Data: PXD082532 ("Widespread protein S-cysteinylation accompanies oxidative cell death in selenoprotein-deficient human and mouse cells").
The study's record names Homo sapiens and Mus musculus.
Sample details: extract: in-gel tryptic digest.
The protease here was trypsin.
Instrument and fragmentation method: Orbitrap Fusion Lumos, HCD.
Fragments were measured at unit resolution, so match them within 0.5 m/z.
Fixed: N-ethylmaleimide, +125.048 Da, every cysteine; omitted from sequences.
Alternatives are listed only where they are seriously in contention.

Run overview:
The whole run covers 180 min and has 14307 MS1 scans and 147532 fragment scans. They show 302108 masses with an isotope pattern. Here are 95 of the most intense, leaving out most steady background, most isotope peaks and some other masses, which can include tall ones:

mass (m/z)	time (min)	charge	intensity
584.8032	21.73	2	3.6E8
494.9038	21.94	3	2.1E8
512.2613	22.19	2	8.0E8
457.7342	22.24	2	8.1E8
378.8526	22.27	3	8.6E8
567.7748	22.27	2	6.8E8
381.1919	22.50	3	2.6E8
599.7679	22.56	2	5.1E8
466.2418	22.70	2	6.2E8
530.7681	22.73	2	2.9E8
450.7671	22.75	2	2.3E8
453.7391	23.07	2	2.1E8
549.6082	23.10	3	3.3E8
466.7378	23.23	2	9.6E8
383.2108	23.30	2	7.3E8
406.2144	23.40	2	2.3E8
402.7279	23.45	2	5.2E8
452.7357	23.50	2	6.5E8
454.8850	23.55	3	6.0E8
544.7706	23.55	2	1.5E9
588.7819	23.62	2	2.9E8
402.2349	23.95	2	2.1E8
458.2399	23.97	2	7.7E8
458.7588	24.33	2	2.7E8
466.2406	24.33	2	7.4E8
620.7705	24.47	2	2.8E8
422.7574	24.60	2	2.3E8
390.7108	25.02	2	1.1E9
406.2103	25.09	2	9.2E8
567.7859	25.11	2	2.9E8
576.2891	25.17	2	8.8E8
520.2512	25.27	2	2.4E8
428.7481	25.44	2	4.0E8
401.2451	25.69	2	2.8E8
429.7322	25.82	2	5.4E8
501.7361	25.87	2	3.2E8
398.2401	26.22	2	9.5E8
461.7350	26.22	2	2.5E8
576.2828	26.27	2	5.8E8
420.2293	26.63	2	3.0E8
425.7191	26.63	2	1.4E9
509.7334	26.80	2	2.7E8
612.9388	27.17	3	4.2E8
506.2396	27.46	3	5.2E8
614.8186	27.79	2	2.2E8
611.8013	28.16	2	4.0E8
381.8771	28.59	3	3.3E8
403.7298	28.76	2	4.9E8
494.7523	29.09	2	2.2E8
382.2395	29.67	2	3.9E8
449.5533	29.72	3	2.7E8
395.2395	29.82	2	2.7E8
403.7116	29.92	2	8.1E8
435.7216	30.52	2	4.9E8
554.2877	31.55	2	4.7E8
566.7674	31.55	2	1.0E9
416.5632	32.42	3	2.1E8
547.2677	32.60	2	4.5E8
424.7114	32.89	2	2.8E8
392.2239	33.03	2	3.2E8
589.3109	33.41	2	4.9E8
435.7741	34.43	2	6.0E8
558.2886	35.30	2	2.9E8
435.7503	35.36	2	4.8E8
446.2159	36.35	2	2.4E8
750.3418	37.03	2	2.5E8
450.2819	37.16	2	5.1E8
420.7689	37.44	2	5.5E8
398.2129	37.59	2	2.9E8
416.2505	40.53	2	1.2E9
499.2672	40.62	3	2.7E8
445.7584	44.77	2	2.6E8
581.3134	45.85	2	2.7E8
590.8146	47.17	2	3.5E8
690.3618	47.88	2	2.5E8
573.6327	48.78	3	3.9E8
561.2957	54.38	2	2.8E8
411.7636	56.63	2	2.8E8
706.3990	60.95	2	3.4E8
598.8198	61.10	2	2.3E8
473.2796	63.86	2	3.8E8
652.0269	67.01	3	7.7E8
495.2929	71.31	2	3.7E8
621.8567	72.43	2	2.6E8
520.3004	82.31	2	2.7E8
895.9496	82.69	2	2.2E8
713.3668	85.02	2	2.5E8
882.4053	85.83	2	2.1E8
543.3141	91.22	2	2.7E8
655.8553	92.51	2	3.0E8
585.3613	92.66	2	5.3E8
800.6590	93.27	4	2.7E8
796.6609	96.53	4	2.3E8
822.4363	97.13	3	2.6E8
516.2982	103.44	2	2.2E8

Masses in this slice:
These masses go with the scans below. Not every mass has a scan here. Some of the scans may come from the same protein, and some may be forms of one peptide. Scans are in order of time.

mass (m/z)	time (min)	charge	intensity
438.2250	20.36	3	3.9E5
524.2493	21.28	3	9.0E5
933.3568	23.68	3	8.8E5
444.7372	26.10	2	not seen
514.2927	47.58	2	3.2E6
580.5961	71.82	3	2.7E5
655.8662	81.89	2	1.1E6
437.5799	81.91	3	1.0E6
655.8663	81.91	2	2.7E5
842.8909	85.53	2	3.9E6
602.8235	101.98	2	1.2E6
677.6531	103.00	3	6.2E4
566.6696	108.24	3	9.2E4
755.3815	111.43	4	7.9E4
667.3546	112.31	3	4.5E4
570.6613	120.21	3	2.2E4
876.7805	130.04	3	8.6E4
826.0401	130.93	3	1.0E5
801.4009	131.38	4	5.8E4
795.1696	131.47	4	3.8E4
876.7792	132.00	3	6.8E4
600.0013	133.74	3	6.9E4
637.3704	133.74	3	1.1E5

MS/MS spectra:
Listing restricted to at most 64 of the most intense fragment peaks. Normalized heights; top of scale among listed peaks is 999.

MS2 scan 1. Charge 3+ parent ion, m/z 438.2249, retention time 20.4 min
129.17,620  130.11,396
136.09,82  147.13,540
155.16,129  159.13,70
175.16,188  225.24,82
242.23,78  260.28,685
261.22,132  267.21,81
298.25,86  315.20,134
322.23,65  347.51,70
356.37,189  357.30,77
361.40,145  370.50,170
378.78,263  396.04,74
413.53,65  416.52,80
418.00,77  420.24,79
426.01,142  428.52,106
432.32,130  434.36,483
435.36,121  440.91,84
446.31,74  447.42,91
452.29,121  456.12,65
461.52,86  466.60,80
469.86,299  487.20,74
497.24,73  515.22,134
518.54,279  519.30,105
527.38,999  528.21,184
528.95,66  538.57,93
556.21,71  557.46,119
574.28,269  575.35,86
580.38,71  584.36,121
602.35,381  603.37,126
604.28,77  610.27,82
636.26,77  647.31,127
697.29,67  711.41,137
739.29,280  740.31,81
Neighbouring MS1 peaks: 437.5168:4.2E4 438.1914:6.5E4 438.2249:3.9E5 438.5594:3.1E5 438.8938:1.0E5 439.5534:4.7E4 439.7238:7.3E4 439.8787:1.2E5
Possible identities:
- (ac)-RSASASHQADIK [75%]
Assignments:
| m/z | ion |
|---|---|
| 527.38 | b10++ |
| 260.28 | y2 |
| 129.17 | y1-H2O |
| 147.13 | y1 |
| 434.36 | b8++ |
| 602.35 | b6 |
| 469.86 | b9++ or y9-H2O++ |
| 739.29 | b7 |
| 574.28 | y5 |
| 356.37 | y6++ |
| 370.50 | b7++ |
| 711.41 | y6 |
| 515.22 | b5 |
| 432.32 | precursor-H2O+++ |
| 603.37 | b6 13C |
| 575.35 | y5 13C |
| 740.31 | b7 13C |
| 242.23 | y2-H2O |
| 446.31 | y4 |
| 497.24 | b5-H2O |

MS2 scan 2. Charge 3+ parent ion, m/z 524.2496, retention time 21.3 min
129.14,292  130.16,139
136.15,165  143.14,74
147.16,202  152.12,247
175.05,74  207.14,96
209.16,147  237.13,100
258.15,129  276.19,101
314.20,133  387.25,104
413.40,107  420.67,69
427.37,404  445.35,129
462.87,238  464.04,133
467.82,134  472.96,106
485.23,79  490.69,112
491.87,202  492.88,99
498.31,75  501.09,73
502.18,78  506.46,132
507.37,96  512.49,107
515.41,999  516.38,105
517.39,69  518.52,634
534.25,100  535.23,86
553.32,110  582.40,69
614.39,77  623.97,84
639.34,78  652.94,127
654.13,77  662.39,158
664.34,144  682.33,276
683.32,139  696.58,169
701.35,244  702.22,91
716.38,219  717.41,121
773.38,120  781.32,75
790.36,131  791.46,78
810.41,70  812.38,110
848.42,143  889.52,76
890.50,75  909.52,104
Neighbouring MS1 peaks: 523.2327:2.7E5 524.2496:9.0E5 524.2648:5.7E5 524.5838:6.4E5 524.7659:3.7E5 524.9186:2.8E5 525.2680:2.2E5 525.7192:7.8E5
Possible identities:
- (ac)-HSGASAEVQKEEEK [50%]
Assignments:
| m/z | ion |
|---|---|
| 518.52 | precursor-H2O+++ |
| 129.14 | y1-H2O |
| 682.33 | b7 |
| 152.12 | a1 |
| 147.16 | y1 |
| 696.58 | y13++ |
| 662.39 | y5 |
| 664.34 | b7-H2O |
| 683.32 | b7 13C |
| 790.36 | y6 |
| 258.15 | y2-H2O |
| 445.35 | y7++ |
| 652.94 | y12++ |
| 773.38 | y6-NH3 |
| 553.32 | b6 |
| 909.52 | b9 |
| 276.19 | y2 |
| 534.25 | y4 |
| 791.46 | y6 13C |
| 639.34 | b12-H2O++ |
| 889.52 | y7 |
| 781.32 | b8 |

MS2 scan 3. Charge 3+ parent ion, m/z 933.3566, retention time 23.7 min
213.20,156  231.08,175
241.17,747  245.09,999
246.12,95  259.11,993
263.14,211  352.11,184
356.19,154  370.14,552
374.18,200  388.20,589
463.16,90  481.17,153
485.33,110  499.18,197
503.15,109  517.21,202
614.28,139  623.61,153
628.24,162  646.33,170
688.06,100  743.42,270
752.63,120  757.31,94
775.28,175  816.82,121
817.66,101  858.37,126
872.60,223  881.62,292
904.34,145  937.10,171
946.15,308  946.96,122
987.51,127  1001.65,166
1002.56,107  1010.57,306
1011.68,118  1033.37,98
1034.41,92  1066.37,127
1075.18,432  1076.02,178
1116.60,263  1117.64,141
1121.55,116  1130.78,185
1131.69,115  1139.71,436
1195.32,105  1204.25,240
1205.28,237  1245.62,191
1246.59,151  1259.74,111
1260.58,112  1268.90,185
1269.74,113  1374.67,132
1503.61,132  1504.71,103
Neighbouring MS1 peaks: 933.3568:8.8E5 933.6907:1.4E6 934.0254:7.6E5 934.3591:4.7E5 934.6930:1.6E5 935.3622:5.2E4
Possible identities:
- EEEEEEEENRAEEEEASTEEEDK [90%]
Assignments:
| m/z | ion |
|---|---|
| 259.11 | b2 |
| 241.17 | b2-H2O |
| 388.20 | b3 |
| 370.14 | b3-H2O |
| 1139.71 | b19++ |
| 1075.18 | b18++ |
| 946.15 | b15++ |
| 881.62 | b14++ |
| 743.42 | b12-H2O++ |
| 872.60 | b14-H2O++ |
| 517.21 | b4 |
| 374.18 | y3-NH3 |
| 499.18 | b4-H2O |
| 1268.90 | b21++ |
| 775.28 | b6 |
| 231.08 | a2 |
| 937.10 | b15-H2O++ |
| 646.33 | b5 |
| 628.24 | b5-H2O |
| 904.34 | b7 |
| 1374.67 | b11 |
| 1503.61 | b12 |
| 816.82 | b13++ |
| 752.63 | b12++ |
| 503.15 | y4-NH3 |
| 1504.71 | b12 13C |
| 688.06 | b11++ |
| 1033.37 | b8 |
| 757.31 | b6-H2O |

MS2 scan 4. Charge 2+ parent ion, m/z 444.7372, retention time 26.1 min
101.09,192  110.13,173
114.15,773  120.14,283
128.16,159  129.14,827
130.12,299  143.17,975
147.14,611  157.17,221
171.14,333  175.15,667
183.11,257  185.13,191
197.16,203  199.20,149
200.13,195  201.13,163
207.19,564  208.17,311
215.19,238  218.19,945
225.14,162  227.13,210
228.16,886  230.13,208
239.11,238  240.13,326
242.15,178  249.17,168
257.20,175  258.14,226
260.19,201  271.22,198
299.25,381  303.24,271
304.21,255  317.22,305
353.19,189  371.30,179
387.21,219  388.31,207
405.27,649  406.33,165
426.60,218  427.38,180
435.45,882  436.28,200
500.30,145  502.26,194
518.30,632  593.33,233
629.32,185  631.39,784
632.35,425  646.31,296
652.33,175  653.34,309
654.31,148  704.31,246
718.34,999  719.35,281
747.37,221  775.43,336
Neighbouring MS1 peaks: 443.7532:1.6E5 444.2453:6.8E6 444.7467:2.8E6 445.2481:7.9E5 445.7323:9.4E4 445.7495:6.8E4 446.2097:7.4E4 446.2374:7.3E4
Possible identities:
- QELEELK [60%]
Assignments:
| m/z | ion |
|---|---|
| 435.45 | precursor-H2O++ |
| 129.14 | y1-H2O |
| 631.39 | y5 |
| 518.30 | y4 |
| 147.14 | y1 |
| 632.35 | y5 13C |
| 240.13 | b2-H2O |
| 258.14 | b2 |
| 230.13 | a2 |
| 260.19 | y2 |
| 101.09 | a1 |
| 353.19 | b3-H2O |
| 629.32 | b5 |
| 371.30 | b3 |
| 242.15 | y2-H2O |
| 500.30 | b4 |

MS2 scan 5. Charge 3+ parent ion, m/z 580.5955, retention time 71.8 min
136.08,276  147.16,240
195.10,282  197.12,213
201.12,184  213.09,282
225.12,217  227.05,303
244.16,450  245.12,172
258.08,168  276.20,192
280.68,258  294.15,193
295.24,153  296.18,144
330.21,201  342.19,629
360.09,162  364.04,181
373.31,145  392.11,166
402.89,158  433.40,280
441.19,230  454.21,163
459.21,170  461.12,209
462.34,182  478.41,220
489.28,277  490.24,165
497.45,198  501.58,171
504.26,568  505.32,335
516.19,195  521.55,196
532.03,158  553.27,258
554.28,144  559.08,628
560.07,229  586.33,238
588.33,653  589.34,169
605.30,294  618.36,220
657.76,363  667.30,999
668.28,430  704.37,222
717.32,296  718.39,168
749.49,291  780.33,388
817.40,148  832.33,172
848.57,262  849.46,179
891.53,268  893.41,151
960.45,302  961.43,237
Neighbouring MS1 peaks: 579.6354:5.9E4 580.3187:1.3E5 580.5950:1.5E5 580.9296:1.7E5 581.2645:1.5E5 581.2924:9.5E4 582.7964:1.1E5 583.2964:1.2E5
Possible identities:
- GHFFVEDQIYCEK [99%]
Assignments:
| m/z | ion |
|---|---|
| 667.30 | y4 |
| 588.33 | b5 |
| 342.19 | b3 |
| 504.26 | y3 |
| 668.28 | y4 13C |
| 780.33 | y5 |
| 960.45 | b8 |
| 717.32 | b6 |
| 195.10 | b2 |
| 489.28 | b4 |
| 136.08 | immonium Y |
| 147.16 | y1 |
| 961.43 | b8 13C |
| 276.20 | y2 |
| 832.33 | b7 |
| 589.34 | b5 13C |
| 718.39 | b6 13C |

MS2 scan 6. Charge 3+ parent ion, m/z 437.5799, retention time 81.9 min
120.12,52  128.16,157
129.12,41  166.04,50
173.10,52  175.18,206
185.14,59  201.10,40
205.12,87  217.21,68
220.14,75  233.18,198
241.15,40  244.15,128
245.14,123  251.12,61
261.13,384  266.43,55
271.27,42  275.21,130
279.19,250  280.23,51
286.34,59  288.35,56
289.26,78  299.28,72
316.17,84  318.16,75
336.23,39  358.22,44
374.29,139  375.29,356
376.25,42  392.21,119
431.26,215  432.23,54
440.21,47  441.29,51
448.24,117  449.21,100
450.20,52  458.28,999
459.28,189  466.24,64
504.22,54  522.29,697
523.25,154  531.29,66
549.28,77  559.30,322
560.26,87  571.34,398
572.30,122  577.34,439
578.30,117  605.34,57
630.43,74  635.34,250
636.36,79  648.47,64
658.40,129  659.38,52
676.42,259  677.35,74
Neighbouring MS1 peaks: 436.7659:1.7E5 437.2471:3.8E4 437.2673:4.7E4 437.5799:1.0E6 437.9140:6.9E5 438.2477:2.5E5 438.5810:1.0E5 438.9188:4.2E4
Possible identities:
- VHVNLLLM(ox)EAR [99%]
Assignments:
| m/z | ion |
|---|---|
| 522.29 | y4 |
| 375.29 | y3 |
| 676.42 | b6 |
| 635.34 | y5 |
| 431.26 | y7++ |
| 175.18 | y1 |
| 523.25 | y4 13C |
| 636.36 | y5 13C |
| 677.35 | b6 13C |
| 504.22 | y4-H2O |
| 358.22 | y3-NH3 |
| 376.25 | y3 13C |
| 336.23 | b3 |

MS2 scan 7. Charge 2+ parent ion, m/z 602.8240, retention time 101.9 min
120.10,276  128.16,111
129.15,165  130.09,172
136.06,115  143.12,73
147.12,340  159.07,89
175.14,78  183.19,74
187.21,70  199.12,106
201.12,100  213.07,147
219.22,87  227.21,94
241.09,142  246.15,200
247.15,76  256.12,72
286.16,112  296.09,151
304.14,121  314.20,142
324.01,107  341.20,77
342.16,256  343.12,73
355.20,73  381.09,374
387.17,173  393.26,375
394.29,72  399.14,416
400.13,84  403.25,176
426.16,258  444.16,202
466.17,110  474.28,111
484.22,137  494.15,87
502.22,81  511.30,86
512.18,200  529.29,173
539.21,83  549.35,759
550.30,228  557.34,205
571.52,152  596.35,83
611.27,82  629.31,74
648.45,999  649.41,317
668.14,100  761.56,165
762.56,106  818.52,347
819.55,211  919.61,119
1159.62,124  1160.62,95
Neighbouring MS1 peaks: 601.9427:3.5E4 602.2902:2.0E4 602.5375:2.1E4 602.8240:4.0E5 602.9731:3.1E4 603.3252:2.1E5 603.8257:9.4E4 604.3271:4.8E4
Possible identities:
- CGTGIVGVFVK [99%]
Assignments:
| m/z | ion |
|---|---|
| 648.45 | y6 |
| 549.35 | y5 |
| 393.26 | y3 |
| 381.09 | y7++ |
| 818.52 | y8 |
| 147.12 | y1 |
| 649.41 | y6 13C |
| 120.10 | immonium F |
| 426.16 | b4-H2O |
| 550.30 | y5 13C |
| 819.55 | y8 13C |
| 557.34 | b5 |
| 444.16 | b4 |
| 246.15 | y2 |
| 387.17 | b3 |
| 529.29 | a5 |
| 130.09 | y1-NH3 |
| 129.15 | y1-H2O |
| 761.56 | y7 |
| 919.61 | y9 |
| 286.16 | b2 |
| 474.28 | y4-H2O |
| 201.12 | a1 |
| 539.21 | b5-H2O |
| 394.29 | y3 13C |

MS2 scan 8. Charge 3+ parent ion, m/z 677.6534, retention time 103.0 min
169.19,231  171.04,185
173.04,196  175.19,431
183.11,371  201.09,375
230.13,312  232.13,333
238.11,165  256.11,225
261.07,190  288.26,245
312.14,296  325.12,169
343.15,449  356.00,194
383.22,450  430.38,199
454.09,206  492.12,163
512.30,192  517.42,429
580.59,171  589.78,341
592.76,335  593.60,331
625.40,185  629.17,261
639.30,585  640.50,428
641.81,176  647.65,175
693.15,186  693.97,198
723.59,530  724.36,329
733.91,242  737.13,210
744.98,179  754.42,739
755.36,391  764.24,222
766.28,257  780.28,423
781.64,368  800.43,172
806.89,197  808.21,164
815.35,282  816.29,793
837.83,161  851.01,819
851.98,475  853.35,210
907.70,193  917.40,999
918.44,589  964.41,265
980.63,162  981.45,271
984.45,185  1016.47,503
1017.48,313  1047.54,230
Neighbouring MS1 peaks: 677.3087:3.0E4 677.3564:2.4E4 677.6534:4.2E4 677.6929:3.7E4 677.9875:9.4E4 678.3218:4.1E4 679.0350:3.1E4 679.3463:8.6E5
Possible identities:
- NDLSPASSGN(deam)AVYDFFIGR [85%]
Assignments:
| m/z | ion |
|---|---|
| 917.40 | y7 |
| 754.42 | y6 |
| 918.44 | y7 13C |
| 639.30 | y5 or b13++ |
| 1016.47 | y8 |
| 343.15 | b3 |
| 175.19 | y1 |
| 755.36 | y6 13C |
| 232.13 | y2 |
| 1017.48 | y8 13C |
| 230.13 | b2 |
| 325.12 | b3-H2O |

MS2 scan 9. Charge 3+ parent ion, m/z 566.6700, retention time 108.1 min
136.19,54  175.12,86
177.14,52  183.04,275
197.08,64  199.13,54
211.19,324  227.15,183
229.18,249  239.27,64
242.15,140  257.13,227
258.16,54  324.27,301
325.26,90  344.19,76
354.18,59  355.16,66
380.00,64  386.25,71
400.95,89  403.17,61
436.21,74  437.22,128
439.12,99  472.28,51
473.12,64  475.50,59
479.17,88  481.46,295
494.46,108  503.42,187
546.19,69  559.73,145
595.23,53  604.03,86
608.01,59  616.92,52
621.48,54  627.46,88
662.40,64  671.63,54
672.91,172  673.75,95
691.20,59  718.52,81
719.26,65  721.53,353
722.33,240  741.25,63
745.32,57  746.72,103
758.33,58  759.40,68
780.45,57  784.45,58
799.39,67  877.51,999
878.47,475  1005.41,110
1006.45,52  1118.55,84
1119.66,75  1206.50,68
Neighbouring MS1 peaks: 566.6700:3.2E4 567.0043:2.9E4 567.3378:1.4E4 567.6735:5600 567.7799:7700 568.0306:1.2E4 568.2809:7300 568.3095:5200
Possible identities:
- (ac)-LTPLILKPFGNSISR [80%]
Assignments:
| m/z | ion |
|---|---|
| 877.51 | y8 |
| 878.47 | y8 13C |
| 721.53 | y13++ |
| 481.46 | y13+++ |
| 229.18 | a2 |
| 257.13 | b2 |
| 503.42 | y9++ |
| 672.91 | y12++ |
| 559.73 | y10++ |
| 1005.41 | y9 |
| 494.46 | y9-H2O++ |
| 439.12 | y8++ |
| 175.12 | y1 |
| 1118.55 | y10 |
| 1119.66 | y10 13C |
| 662.40 | b12++ |
| 354.18 | b3 |
| 780.45 | y7 |
| 1006.45 | y9 13C |

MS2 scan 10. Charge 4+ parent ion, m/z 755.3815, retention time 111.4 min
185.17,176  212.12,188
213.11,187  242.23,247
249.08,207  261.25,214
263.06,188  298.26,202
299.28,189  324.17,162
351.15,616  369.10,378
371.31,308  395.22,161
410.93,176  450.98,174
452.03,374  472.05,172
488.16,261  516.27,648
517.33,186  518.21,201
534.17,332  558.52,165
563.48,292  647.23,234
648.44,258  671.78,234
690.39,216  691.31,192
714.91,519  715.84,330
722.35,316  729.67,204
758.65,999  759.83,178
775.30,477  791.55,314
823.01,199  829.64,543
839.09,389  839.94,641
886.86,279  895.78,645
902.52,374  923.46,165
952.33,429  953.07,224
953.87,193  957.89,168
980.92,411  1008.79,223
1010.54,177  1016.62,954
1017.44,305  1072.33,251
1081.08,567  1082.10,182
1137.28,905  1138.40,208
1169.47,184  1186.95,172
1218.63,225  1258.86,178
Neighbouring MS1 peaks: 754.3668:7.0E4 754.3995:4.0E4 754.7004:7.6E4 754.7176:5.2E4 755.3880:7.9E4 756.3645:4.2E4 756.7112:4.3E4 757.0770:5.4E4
Possible identities:
- (pyro)-QSTSFLVLQEILESEEKGDPNKPSGFR [90%]
Assignments:
| m/z | ion |
|---|---|
| 758.65 | y20+++ |
| 1016.62 | y18++ |
| 1137.28 | y20++ |
| 895.78 | y16++ |
| 952.33 | y17++ |
| 839.09 | y15++ |
| 369.10 | b4-H2O |
| 902.52 | y8 |
| 452.03 | y8++ |
| 534.17 | b5 |
| 791.55 | y21+++ |
| 563.48 | y5 |
| 647.23 | b6 |
| 1186.95 | y21++ |

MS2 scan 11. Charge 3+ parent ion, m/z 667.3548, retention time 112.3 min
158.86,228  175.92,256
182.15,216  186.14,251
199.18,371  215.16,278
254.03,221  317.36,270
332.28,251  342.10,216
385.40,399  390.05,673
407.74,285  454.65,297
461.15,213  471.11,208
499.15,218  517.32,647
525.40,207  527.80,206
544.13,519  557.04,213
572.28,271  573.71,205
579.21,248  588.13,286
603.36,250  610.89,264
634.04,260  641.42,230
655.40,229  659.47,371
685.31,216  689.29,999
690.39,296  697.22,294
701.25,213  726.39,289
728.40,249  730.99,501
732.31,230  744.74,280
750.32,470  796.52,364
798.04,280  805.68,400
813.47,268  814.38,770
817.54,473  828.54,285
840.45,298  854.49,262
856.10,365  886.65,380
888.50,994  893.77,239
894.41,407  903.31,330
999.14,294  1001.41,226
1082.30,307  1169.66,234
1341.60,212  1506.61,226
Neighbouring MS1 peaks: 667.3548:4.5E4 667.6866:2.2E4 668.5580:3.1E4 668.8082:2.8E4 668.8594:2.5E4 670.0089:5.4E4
Possible identities:
- (ac)-EM(ox)AVVLLANLAQGDSLAAR [70%]
Assignments:
| m/z | ion |
|---|---|
| 689.29 | y7 |
| 888.50 | y9 |
| 814.38 | b7 |
| 390.05 | b3 |
| 517.32 | y5 |
| 817.54 | y8 |
| 805.68 | y16++ |
| 690.39 | y7 13C |
| 588.13 | b5 |
| 641.42 | y13-H2O++ |
| 1001.41 | y10 |
| 499.15 | y5-H2O |
| 685.31 | b13++ |
| 557.04 | b10++ |
| 701.25 | b6 |
| 461.15 | a4 |
| 471.11 | b4-H2O |

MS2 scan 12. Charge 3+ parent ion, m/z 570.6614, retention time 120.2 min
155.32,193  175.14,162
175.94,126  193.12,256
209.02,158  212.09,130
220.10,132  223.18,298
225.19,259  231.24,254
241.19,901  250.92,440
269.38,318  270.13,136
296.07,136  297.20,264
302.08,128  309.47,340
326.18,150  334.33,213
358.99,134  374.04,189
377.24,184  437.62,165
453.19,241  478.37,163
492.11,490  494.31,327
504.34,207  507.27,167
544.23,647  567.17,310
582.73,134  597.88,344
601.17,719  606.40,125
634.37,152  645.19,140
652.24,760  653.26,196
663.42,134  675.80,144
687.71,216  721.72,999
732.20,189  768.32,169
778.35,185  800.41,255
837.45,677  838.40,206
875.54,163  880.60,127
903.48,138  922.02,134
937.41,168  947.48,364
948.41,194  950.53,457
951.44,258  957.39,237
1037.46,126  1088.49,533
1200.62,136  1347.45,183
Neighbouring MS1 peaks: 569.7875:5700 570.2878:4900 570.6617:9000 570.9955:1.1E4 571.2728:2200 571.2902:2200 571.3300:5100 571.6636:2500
Possible identities:
- (ac)-ILAGILHLGNVGFTSR [80%]
Assignments:
| m/z | ion |
|---|---|
| 721.72 | y14++ |
| 241.19 | a2 |
| 601.17 | b12++ or y11++ |
| 837.45 | y8 |
| 544.23 | y10++ |
| 950.53 | y9 |
| 269.38 | b2 |
| 567.17 | y5 |
| 951.44 | y9 13C |
| 838.40 | y8 13C |
| 778.35 | y15++ |
| 768.32 | b15++ |
| 437.62 | b8++ |
| 175.14 | y1 |
| 1200.62 | y11 or b12 |

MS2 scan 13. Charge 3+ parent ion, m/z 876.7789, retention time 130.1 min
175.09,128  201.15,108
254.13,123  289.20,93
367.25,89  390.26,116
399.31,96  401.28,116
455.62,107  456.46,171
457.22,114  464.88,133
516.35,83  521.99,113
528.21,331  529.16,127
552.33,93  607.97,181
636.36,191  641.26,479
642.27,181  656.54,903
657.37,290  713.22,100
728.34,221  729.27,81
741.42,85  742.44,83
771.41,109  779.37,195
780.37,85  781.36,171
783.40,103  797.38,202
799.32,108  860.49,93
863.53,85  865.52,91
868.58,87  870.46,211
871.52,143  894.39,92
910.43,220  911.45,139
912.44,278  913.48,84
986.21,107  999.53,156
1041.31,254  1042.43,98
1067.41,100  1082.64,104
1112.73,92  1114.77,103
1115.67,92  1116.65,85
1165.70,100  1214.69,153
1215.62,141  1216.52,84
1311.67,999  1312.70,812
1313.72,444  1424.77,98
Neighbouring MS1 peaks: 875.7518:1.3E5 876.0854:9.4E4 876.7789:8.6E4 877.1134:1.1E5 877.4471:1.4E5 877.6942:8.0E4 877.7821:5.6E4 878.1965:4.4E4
Possible identities:
- CLDAISSLLYLPPEQQTDDLLR [99%]
Assignments:
| m/z | ion |
|---|---|
| 1311.67 | y11 |
| 656.54 | y11++ |
| 1312.70 | y11 13C |
| 641.26 | b5 |
| 528.21 | b4 |
| 728.34 | b6 |
| 910.43 | b8-H2O |
| 797.38 | b7-H2O |
| 607.97 | y10++ |
| 642.27 | b5 13C |
| 999.53 | b17++ |
| 1214.69 | y10 |
| 1215.62 | y10 13C |
| 911.45 | b8-H2O 13C |
| 175.09 | y1 |
| 529.16 | b4 13C |
| 401.28 | y3 |
| 201.15 | y3++ or a1 |
| 1114.77 | b19++ |
| 713.22 | y12++ |
| 1424.77 | y12 |
| 860.49 | y7 |
| 516.35 | y4 |
| 729.27 | b6 13C |

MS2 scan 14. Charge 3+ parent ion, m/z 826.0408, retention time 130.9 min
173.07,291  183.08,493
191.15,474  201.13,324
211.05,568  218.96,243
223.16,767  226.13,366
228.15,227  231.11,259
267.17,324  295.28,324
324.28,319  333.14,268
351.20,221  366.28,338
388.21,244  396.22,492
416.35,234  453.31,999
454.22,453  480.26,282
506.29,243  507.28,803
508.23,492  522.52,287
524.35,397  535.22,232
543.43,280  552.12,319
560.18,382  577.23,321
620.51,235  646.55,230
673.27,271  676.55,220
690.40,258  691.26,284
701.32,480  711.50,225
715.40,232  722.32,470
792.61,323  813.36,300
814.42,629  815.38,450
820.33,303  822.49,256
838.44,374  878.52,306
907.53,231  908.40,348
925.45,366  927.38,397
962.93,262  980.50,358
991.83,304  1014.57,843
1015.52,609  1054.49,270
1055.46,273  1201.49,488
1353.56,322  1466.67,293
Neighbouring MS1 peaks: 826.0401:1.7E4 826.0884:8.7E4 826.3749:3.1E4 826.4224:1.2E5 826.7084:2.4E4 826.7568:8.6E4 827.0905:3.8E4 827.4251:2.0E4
Possible identities:
- AFFGGPGGFSFEASGPGNFFFQFG [90%]
Assignments:
| m/z | ion |
|---|---|
| 223.16 | y2 |
| 1201.49 | b12 or b23++ |
| 191.15 | a2 |
| 838.44 | b9 |
| 925.45 | b10 |
| 366.28 | b3 |
| 201.13 | b2-H2O |
| 792.61 | y6 |
| 577.23 | b6 |
| 820.33 | precursor-H2O+++ |
| 691.26 | b8 |
| 480.26 | b5 |
| 673.27 | b8-H2O |
| 1054.49 | b11-H2O or b21-H2O++ |
| 333.14 | y3-H2O |
| 907.53 | b19-H2O++ or b10-H2O |
| 351.20 | y3 |

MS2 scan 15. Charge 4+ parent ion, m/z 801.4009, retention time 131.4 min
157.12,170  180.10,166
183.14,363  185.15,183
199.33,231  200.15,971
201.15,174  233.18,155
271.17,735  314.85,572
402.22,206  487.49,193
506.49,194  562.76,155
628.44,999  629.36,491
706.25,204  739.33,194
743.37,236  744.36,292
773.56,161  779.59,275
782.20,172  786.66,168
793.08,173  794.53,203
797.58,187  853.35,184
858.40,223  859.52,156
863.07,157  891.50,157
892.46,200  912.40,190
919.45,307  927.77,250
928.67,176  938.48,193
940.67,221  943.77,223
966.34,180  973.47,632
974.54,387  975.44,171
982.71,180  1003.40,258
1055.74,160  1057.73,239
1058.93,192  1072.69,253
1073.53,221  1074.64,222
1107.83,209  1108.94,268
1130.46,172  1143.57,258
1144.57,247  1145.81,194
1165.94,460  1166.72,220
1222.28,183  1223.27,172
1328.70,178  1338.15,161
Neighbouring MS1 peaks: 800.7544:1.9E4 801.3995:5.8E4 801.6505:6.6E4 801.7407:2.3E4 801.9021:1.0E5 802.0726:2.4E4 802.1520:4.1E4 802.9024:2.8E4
Possible identities:
- AQALM(ox)DNIDTFIEHLFALAVDDDPEVRK [99%]
Assignments:
| m/z | ion |
|---|---|
| 628.44 | y5 |
| 200.15 | b2 |
| 271.17 | b3 |
| 973.47 | y8 |
| 314.85 | y5++ |
| 629.36 | y5 13C |
| 1165.94 | y20++ |
| 974.54 | y8 13C |
| 183.14 | b2-NH3 |
| 1143.57 | y10 |
| 1072.69 | y9 |
| 927.77 | y16++ |
| 1057.73 | y18++ |
| 743.37 | y6 |
| 858.40 | y7 |
| 940.67 | y24+++ |
| 402.22 | y3 |
| 794.53 | y14++ |
| 739.33 | y19+++ |
| 938.48 | b16++ |
| 487.49 | y8++ |
| 1222.28 | y21++ |
| 863.07 | y15++ |
| 859.52 | y7 13C |

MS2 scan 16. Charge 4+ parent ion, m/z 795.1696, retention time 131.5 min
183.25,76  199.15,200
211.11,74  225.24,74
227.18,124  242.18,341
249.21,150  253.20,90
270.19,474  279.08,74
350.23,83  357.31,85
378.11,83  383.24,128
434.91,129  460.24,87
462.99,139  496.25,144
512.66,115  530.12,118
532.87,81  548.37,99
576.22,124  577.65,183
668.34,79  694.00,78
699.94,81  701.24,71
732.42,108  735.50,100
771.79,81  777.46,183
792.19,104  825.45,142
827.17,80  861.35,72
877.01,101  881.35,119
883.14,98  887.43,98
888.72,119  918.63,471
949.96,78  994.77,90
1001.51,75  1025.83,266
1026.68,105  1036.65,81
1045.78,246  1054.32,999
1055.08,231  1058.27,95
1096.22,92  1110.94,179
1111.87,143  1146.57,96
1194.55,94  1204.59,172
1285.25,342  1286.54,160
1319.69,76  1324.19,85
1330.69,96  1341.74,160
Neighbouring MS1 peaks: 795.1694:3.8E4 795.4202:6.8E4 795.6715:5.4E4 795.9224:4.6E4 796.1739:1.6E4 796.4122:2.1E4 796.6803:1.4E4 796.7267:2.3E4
Possible identities:
- (ac)-NLLILYDAIGTLADSVGHHLNQPEYIQK [30%]
Assignments:
| m/z | ion |
|---|---|
| 1054.32 | y19++ |
| 270.19 | b2 |
| 918.63 | y16++ |
| 1285.25 | y23++ |
| 242.18 | a2 |
| 1025.83 | y18++ |
| 777.46 | y6 |
| 1110.94 | y20++ |
| 1341.74 | y24++ |
| 496.25 | b4 |
| 825.45 | y14++ |
| 383.24 | b3 |
| 732.42 | y12++ |
| 883.14 | y15++ |
| 887.43 | b7 or y7-H2O |
| 1146.57 | y21++ |
| 253.20 | b2-NH3 |
| 1001.51 | y8-H2O |

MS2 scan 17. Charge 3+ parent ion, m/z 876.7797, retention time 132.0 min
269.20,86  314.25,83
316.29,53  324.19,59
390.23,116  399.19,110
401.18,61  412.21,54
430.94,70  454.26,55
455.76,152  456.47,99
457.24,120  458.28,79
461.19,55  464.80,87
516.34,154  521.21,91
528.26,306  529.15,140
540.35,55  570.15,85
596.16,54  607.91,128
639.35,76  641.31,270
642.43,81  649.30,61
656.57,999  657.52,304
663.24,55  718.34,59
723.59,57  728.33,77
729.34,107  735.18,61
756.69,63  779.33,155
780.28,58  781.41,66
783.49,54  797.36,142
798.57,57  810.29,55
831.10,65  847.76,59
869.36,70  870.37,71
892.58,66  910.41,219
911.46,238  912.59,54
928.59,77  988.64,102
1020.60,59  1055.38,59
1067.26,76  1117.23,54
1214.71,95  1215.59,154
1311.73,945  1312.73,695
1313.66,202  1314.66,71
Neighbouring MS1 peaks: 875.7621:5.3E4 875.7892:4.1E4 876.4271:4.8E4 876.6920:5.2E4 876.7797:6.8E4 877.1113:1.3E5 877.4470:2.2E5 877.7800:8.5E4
The same precursor as scan 13, but 2 min later. Shared peaks include that scan's b4, b5, b6, y4, y10, y10++, y11 and y11++.
Possible identities:
- CLDAISSLLYLPPEQQTDDLLR [99%]
Assignments:
| m/z | ion |
|---|---|
| 656.57 | y11++ |
| 1311.73 | y11 |
| 1312.73 | y11 13C |
| 528.26 | b4 |
| 641.31 | b5 |
| 911.46 | b8-NH3 |
| 910.41 | b8-H2O |
| 516.34 | y4 |
| 797.36 | b7-H2O |
| 529.15 | b4 13C |
| 607.91 | y10++ |
| 457.24 | b3 |
| 988.64 | y8 |
| 1214.71 | y10 |
| 464.80 | b8++ |
| 314.25 | a2 |
| 642.43 | b5 13C |
| 728.33 | b6 |
| 928.59 | b8 |
| 430.94 | y7++ |
| 756.69 | b13++ |
| 324.19 | b2-H2O |
| 912.59 | b8-NH3 13C |
| 316.29 | y5++ |

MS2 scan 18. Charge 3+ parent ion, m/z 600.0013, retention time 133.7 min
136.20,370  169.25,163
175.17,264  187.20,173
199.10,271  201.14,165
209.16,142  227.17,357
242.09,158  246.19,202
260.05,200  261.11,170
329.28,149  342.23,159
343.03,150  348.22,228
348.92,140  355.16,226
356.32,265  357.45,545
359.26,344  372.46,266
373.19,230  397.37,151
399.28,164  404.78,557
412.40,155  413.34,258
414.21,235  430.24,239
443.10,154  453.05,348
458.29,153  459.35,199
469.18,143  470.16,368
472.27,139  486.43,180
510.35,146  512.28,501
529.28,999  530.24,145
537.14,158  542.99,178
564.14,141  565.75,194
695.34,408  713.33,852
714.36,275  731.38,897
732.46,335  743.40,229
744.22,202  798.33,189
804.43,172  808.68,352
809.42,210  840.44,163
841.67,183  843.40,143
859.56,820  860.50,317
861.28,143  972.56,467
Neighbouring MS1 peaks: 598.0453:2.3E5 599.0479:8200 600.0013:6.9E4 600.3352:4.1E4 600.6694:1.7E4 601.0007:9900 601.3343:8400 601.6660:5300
Possible identities:
- (ac)-IAEGVNSLLQMAGLLAR [85%]
Assignments:
| m/z | ion |
|---|---|
| 529.28 | y5 |
| 731.38 | y7 |
| 713.33 | b7 |
| 859.56 | y8 |
| 404.78 | b8-H2O++ |
| 512.28 | b5 |
| 972.56 | y9 |
| 695.34 | b7-H2O |
| 470.16 | b9++ |
| 227.17 | b2 |
| 359.26 | y3 |
| 732.46 | y7 13C |
| 860.50 | y8 13C |
| 199.10 | a2 |
| 356.32 | b3 |
| 175.17 | y1 |
| 430.24 | y8++ |
| 246.19 | y2 |
| 342.23 | y3-NH3 |
| 530.24 | y5 13C |
| 209.16 | b2-H2O |
| 472.27 | y4 |

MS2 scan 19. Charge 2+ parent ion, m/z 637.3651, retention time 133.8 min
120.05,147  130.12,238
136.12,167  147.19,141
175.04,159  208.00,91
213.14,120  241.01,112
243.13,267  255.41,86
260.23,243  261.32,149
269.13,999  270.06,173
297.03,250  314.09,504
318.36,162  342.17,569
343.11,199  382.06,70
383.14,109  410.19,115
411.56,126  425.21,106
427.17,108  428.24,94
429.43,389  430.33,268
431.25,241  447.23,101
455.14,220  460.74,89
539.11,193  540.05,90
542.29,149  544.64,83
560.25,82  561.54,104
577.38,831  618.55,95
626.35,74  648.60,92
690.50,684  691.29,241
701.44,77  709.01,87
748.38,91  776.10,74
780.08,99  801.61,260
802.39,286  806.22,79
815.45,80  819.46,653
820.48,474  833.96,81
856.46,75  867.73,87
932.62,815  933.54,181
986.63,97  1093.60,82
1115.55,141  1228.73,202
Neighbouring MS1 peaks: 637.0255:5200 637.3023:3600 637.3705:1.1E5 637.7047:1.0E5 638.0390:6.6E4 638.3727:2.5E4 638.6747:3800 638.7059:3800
Possible identities:
- CLIEIFGILK [99%]
Assignments:
| m/z | ion |
|---|---|
| 577.38 | y5 |
| 932.62 | y8 |
| 690.50 | y6 |
| 819.46 | y7 |
| 342.17 | b2 |
| 314.09 | a2 |
| 430.33 | y4 |
| 260.23 | y2 |
| 130.12 | y1-NH3 |
| 455.14 | b3 |
| 933.54 | y8 13C |
| 120.05 | immonium F |
| 147.19 | y1 |
| 410.19 | y7++ |
| 427.17 | a3 |

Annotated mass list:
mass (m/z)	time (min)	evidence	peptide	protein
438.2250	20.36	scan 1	(ac)-RSASASHQADIK (uncertain)	LBR, if the peptide is right
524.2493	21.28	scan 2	(ac)-HSGASAEVQKEEEK (only a guess)	DNAJC7, if the peptide is right
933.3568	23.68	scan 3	EEEEEEEENRAEEEEASTEEEDK	SCRIB
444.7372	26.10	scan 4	QELEELK (uncertain)	-
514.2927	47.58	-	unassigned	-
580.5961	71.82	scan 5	GHFFVEDQIYCEK	PDLIM1
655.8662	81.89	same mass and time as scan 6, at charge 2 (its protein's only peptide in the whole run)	VHVNLLLM(ox)EAR	SESN3 (rests on one peptide)
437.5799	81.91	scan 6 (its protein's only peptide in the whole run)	VHVNLLLM(ox)EAR	SESN3 (rests on one peptide)
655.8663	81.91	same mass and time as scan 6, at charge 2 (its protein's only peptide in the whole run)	VHVNLLLM(ox)EAR	SESN3 (rests on one peptide)
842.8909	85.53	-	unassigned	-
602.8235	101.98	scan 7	CGTGIVGVFVK	PDLIM1
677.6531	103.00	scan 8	NDLSPASSGN(deam)AVYDFFIGR	LBR
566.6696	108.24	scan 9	(ac)-LTPLILKPFGNSISR (uncertain)	LBR, if the peptide is right
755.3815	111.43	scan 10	(pyro)-QSTSFLVLQEILESEEKGDPNKPSGFR	PDLIM1
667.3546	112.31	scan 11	(ac)-EM(ox)AVVLLANLAQGDSLAAR (uncertain)	ARID1A, if the peptide is right
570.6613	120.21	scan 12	(ac)-ILAGILHLGNVGFTSR (uncertain)	MYO5A, if the peptide is right
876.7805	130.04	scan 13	CLDAISSLLYLPPEQQTDDLLR	PSMD5
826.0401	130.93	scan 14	AFFGGPGGFSFEASGPGNFFFQFG	DNAJC7
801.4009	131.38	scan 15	AQALM(ox)DNIDTFIEHLFALAVDDDPEVRK	TNPO2
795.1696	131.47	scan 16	(ac)-NLLILYDAIGTLADSVGHHLNQPEYIQK (only a guess)	TNPO2, if the peptide is right
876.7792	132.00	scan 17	CLDAISSLLYLPPEQQTDDLLR	PSMD5
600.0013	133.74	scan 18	(ac)-IAEGVNSLLQMAGLLAR	RFC2
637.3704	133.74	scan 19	CLIEIFGILK	ARID1A

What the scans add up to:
- Scans 5, 7 and 10: 3 peptides of PDZ and LIM domain protein 1 (PDLIM1, O00151, Homo sapiens). These scans cover residues 212-238, 263-273 and 297-309 of its 329 residues.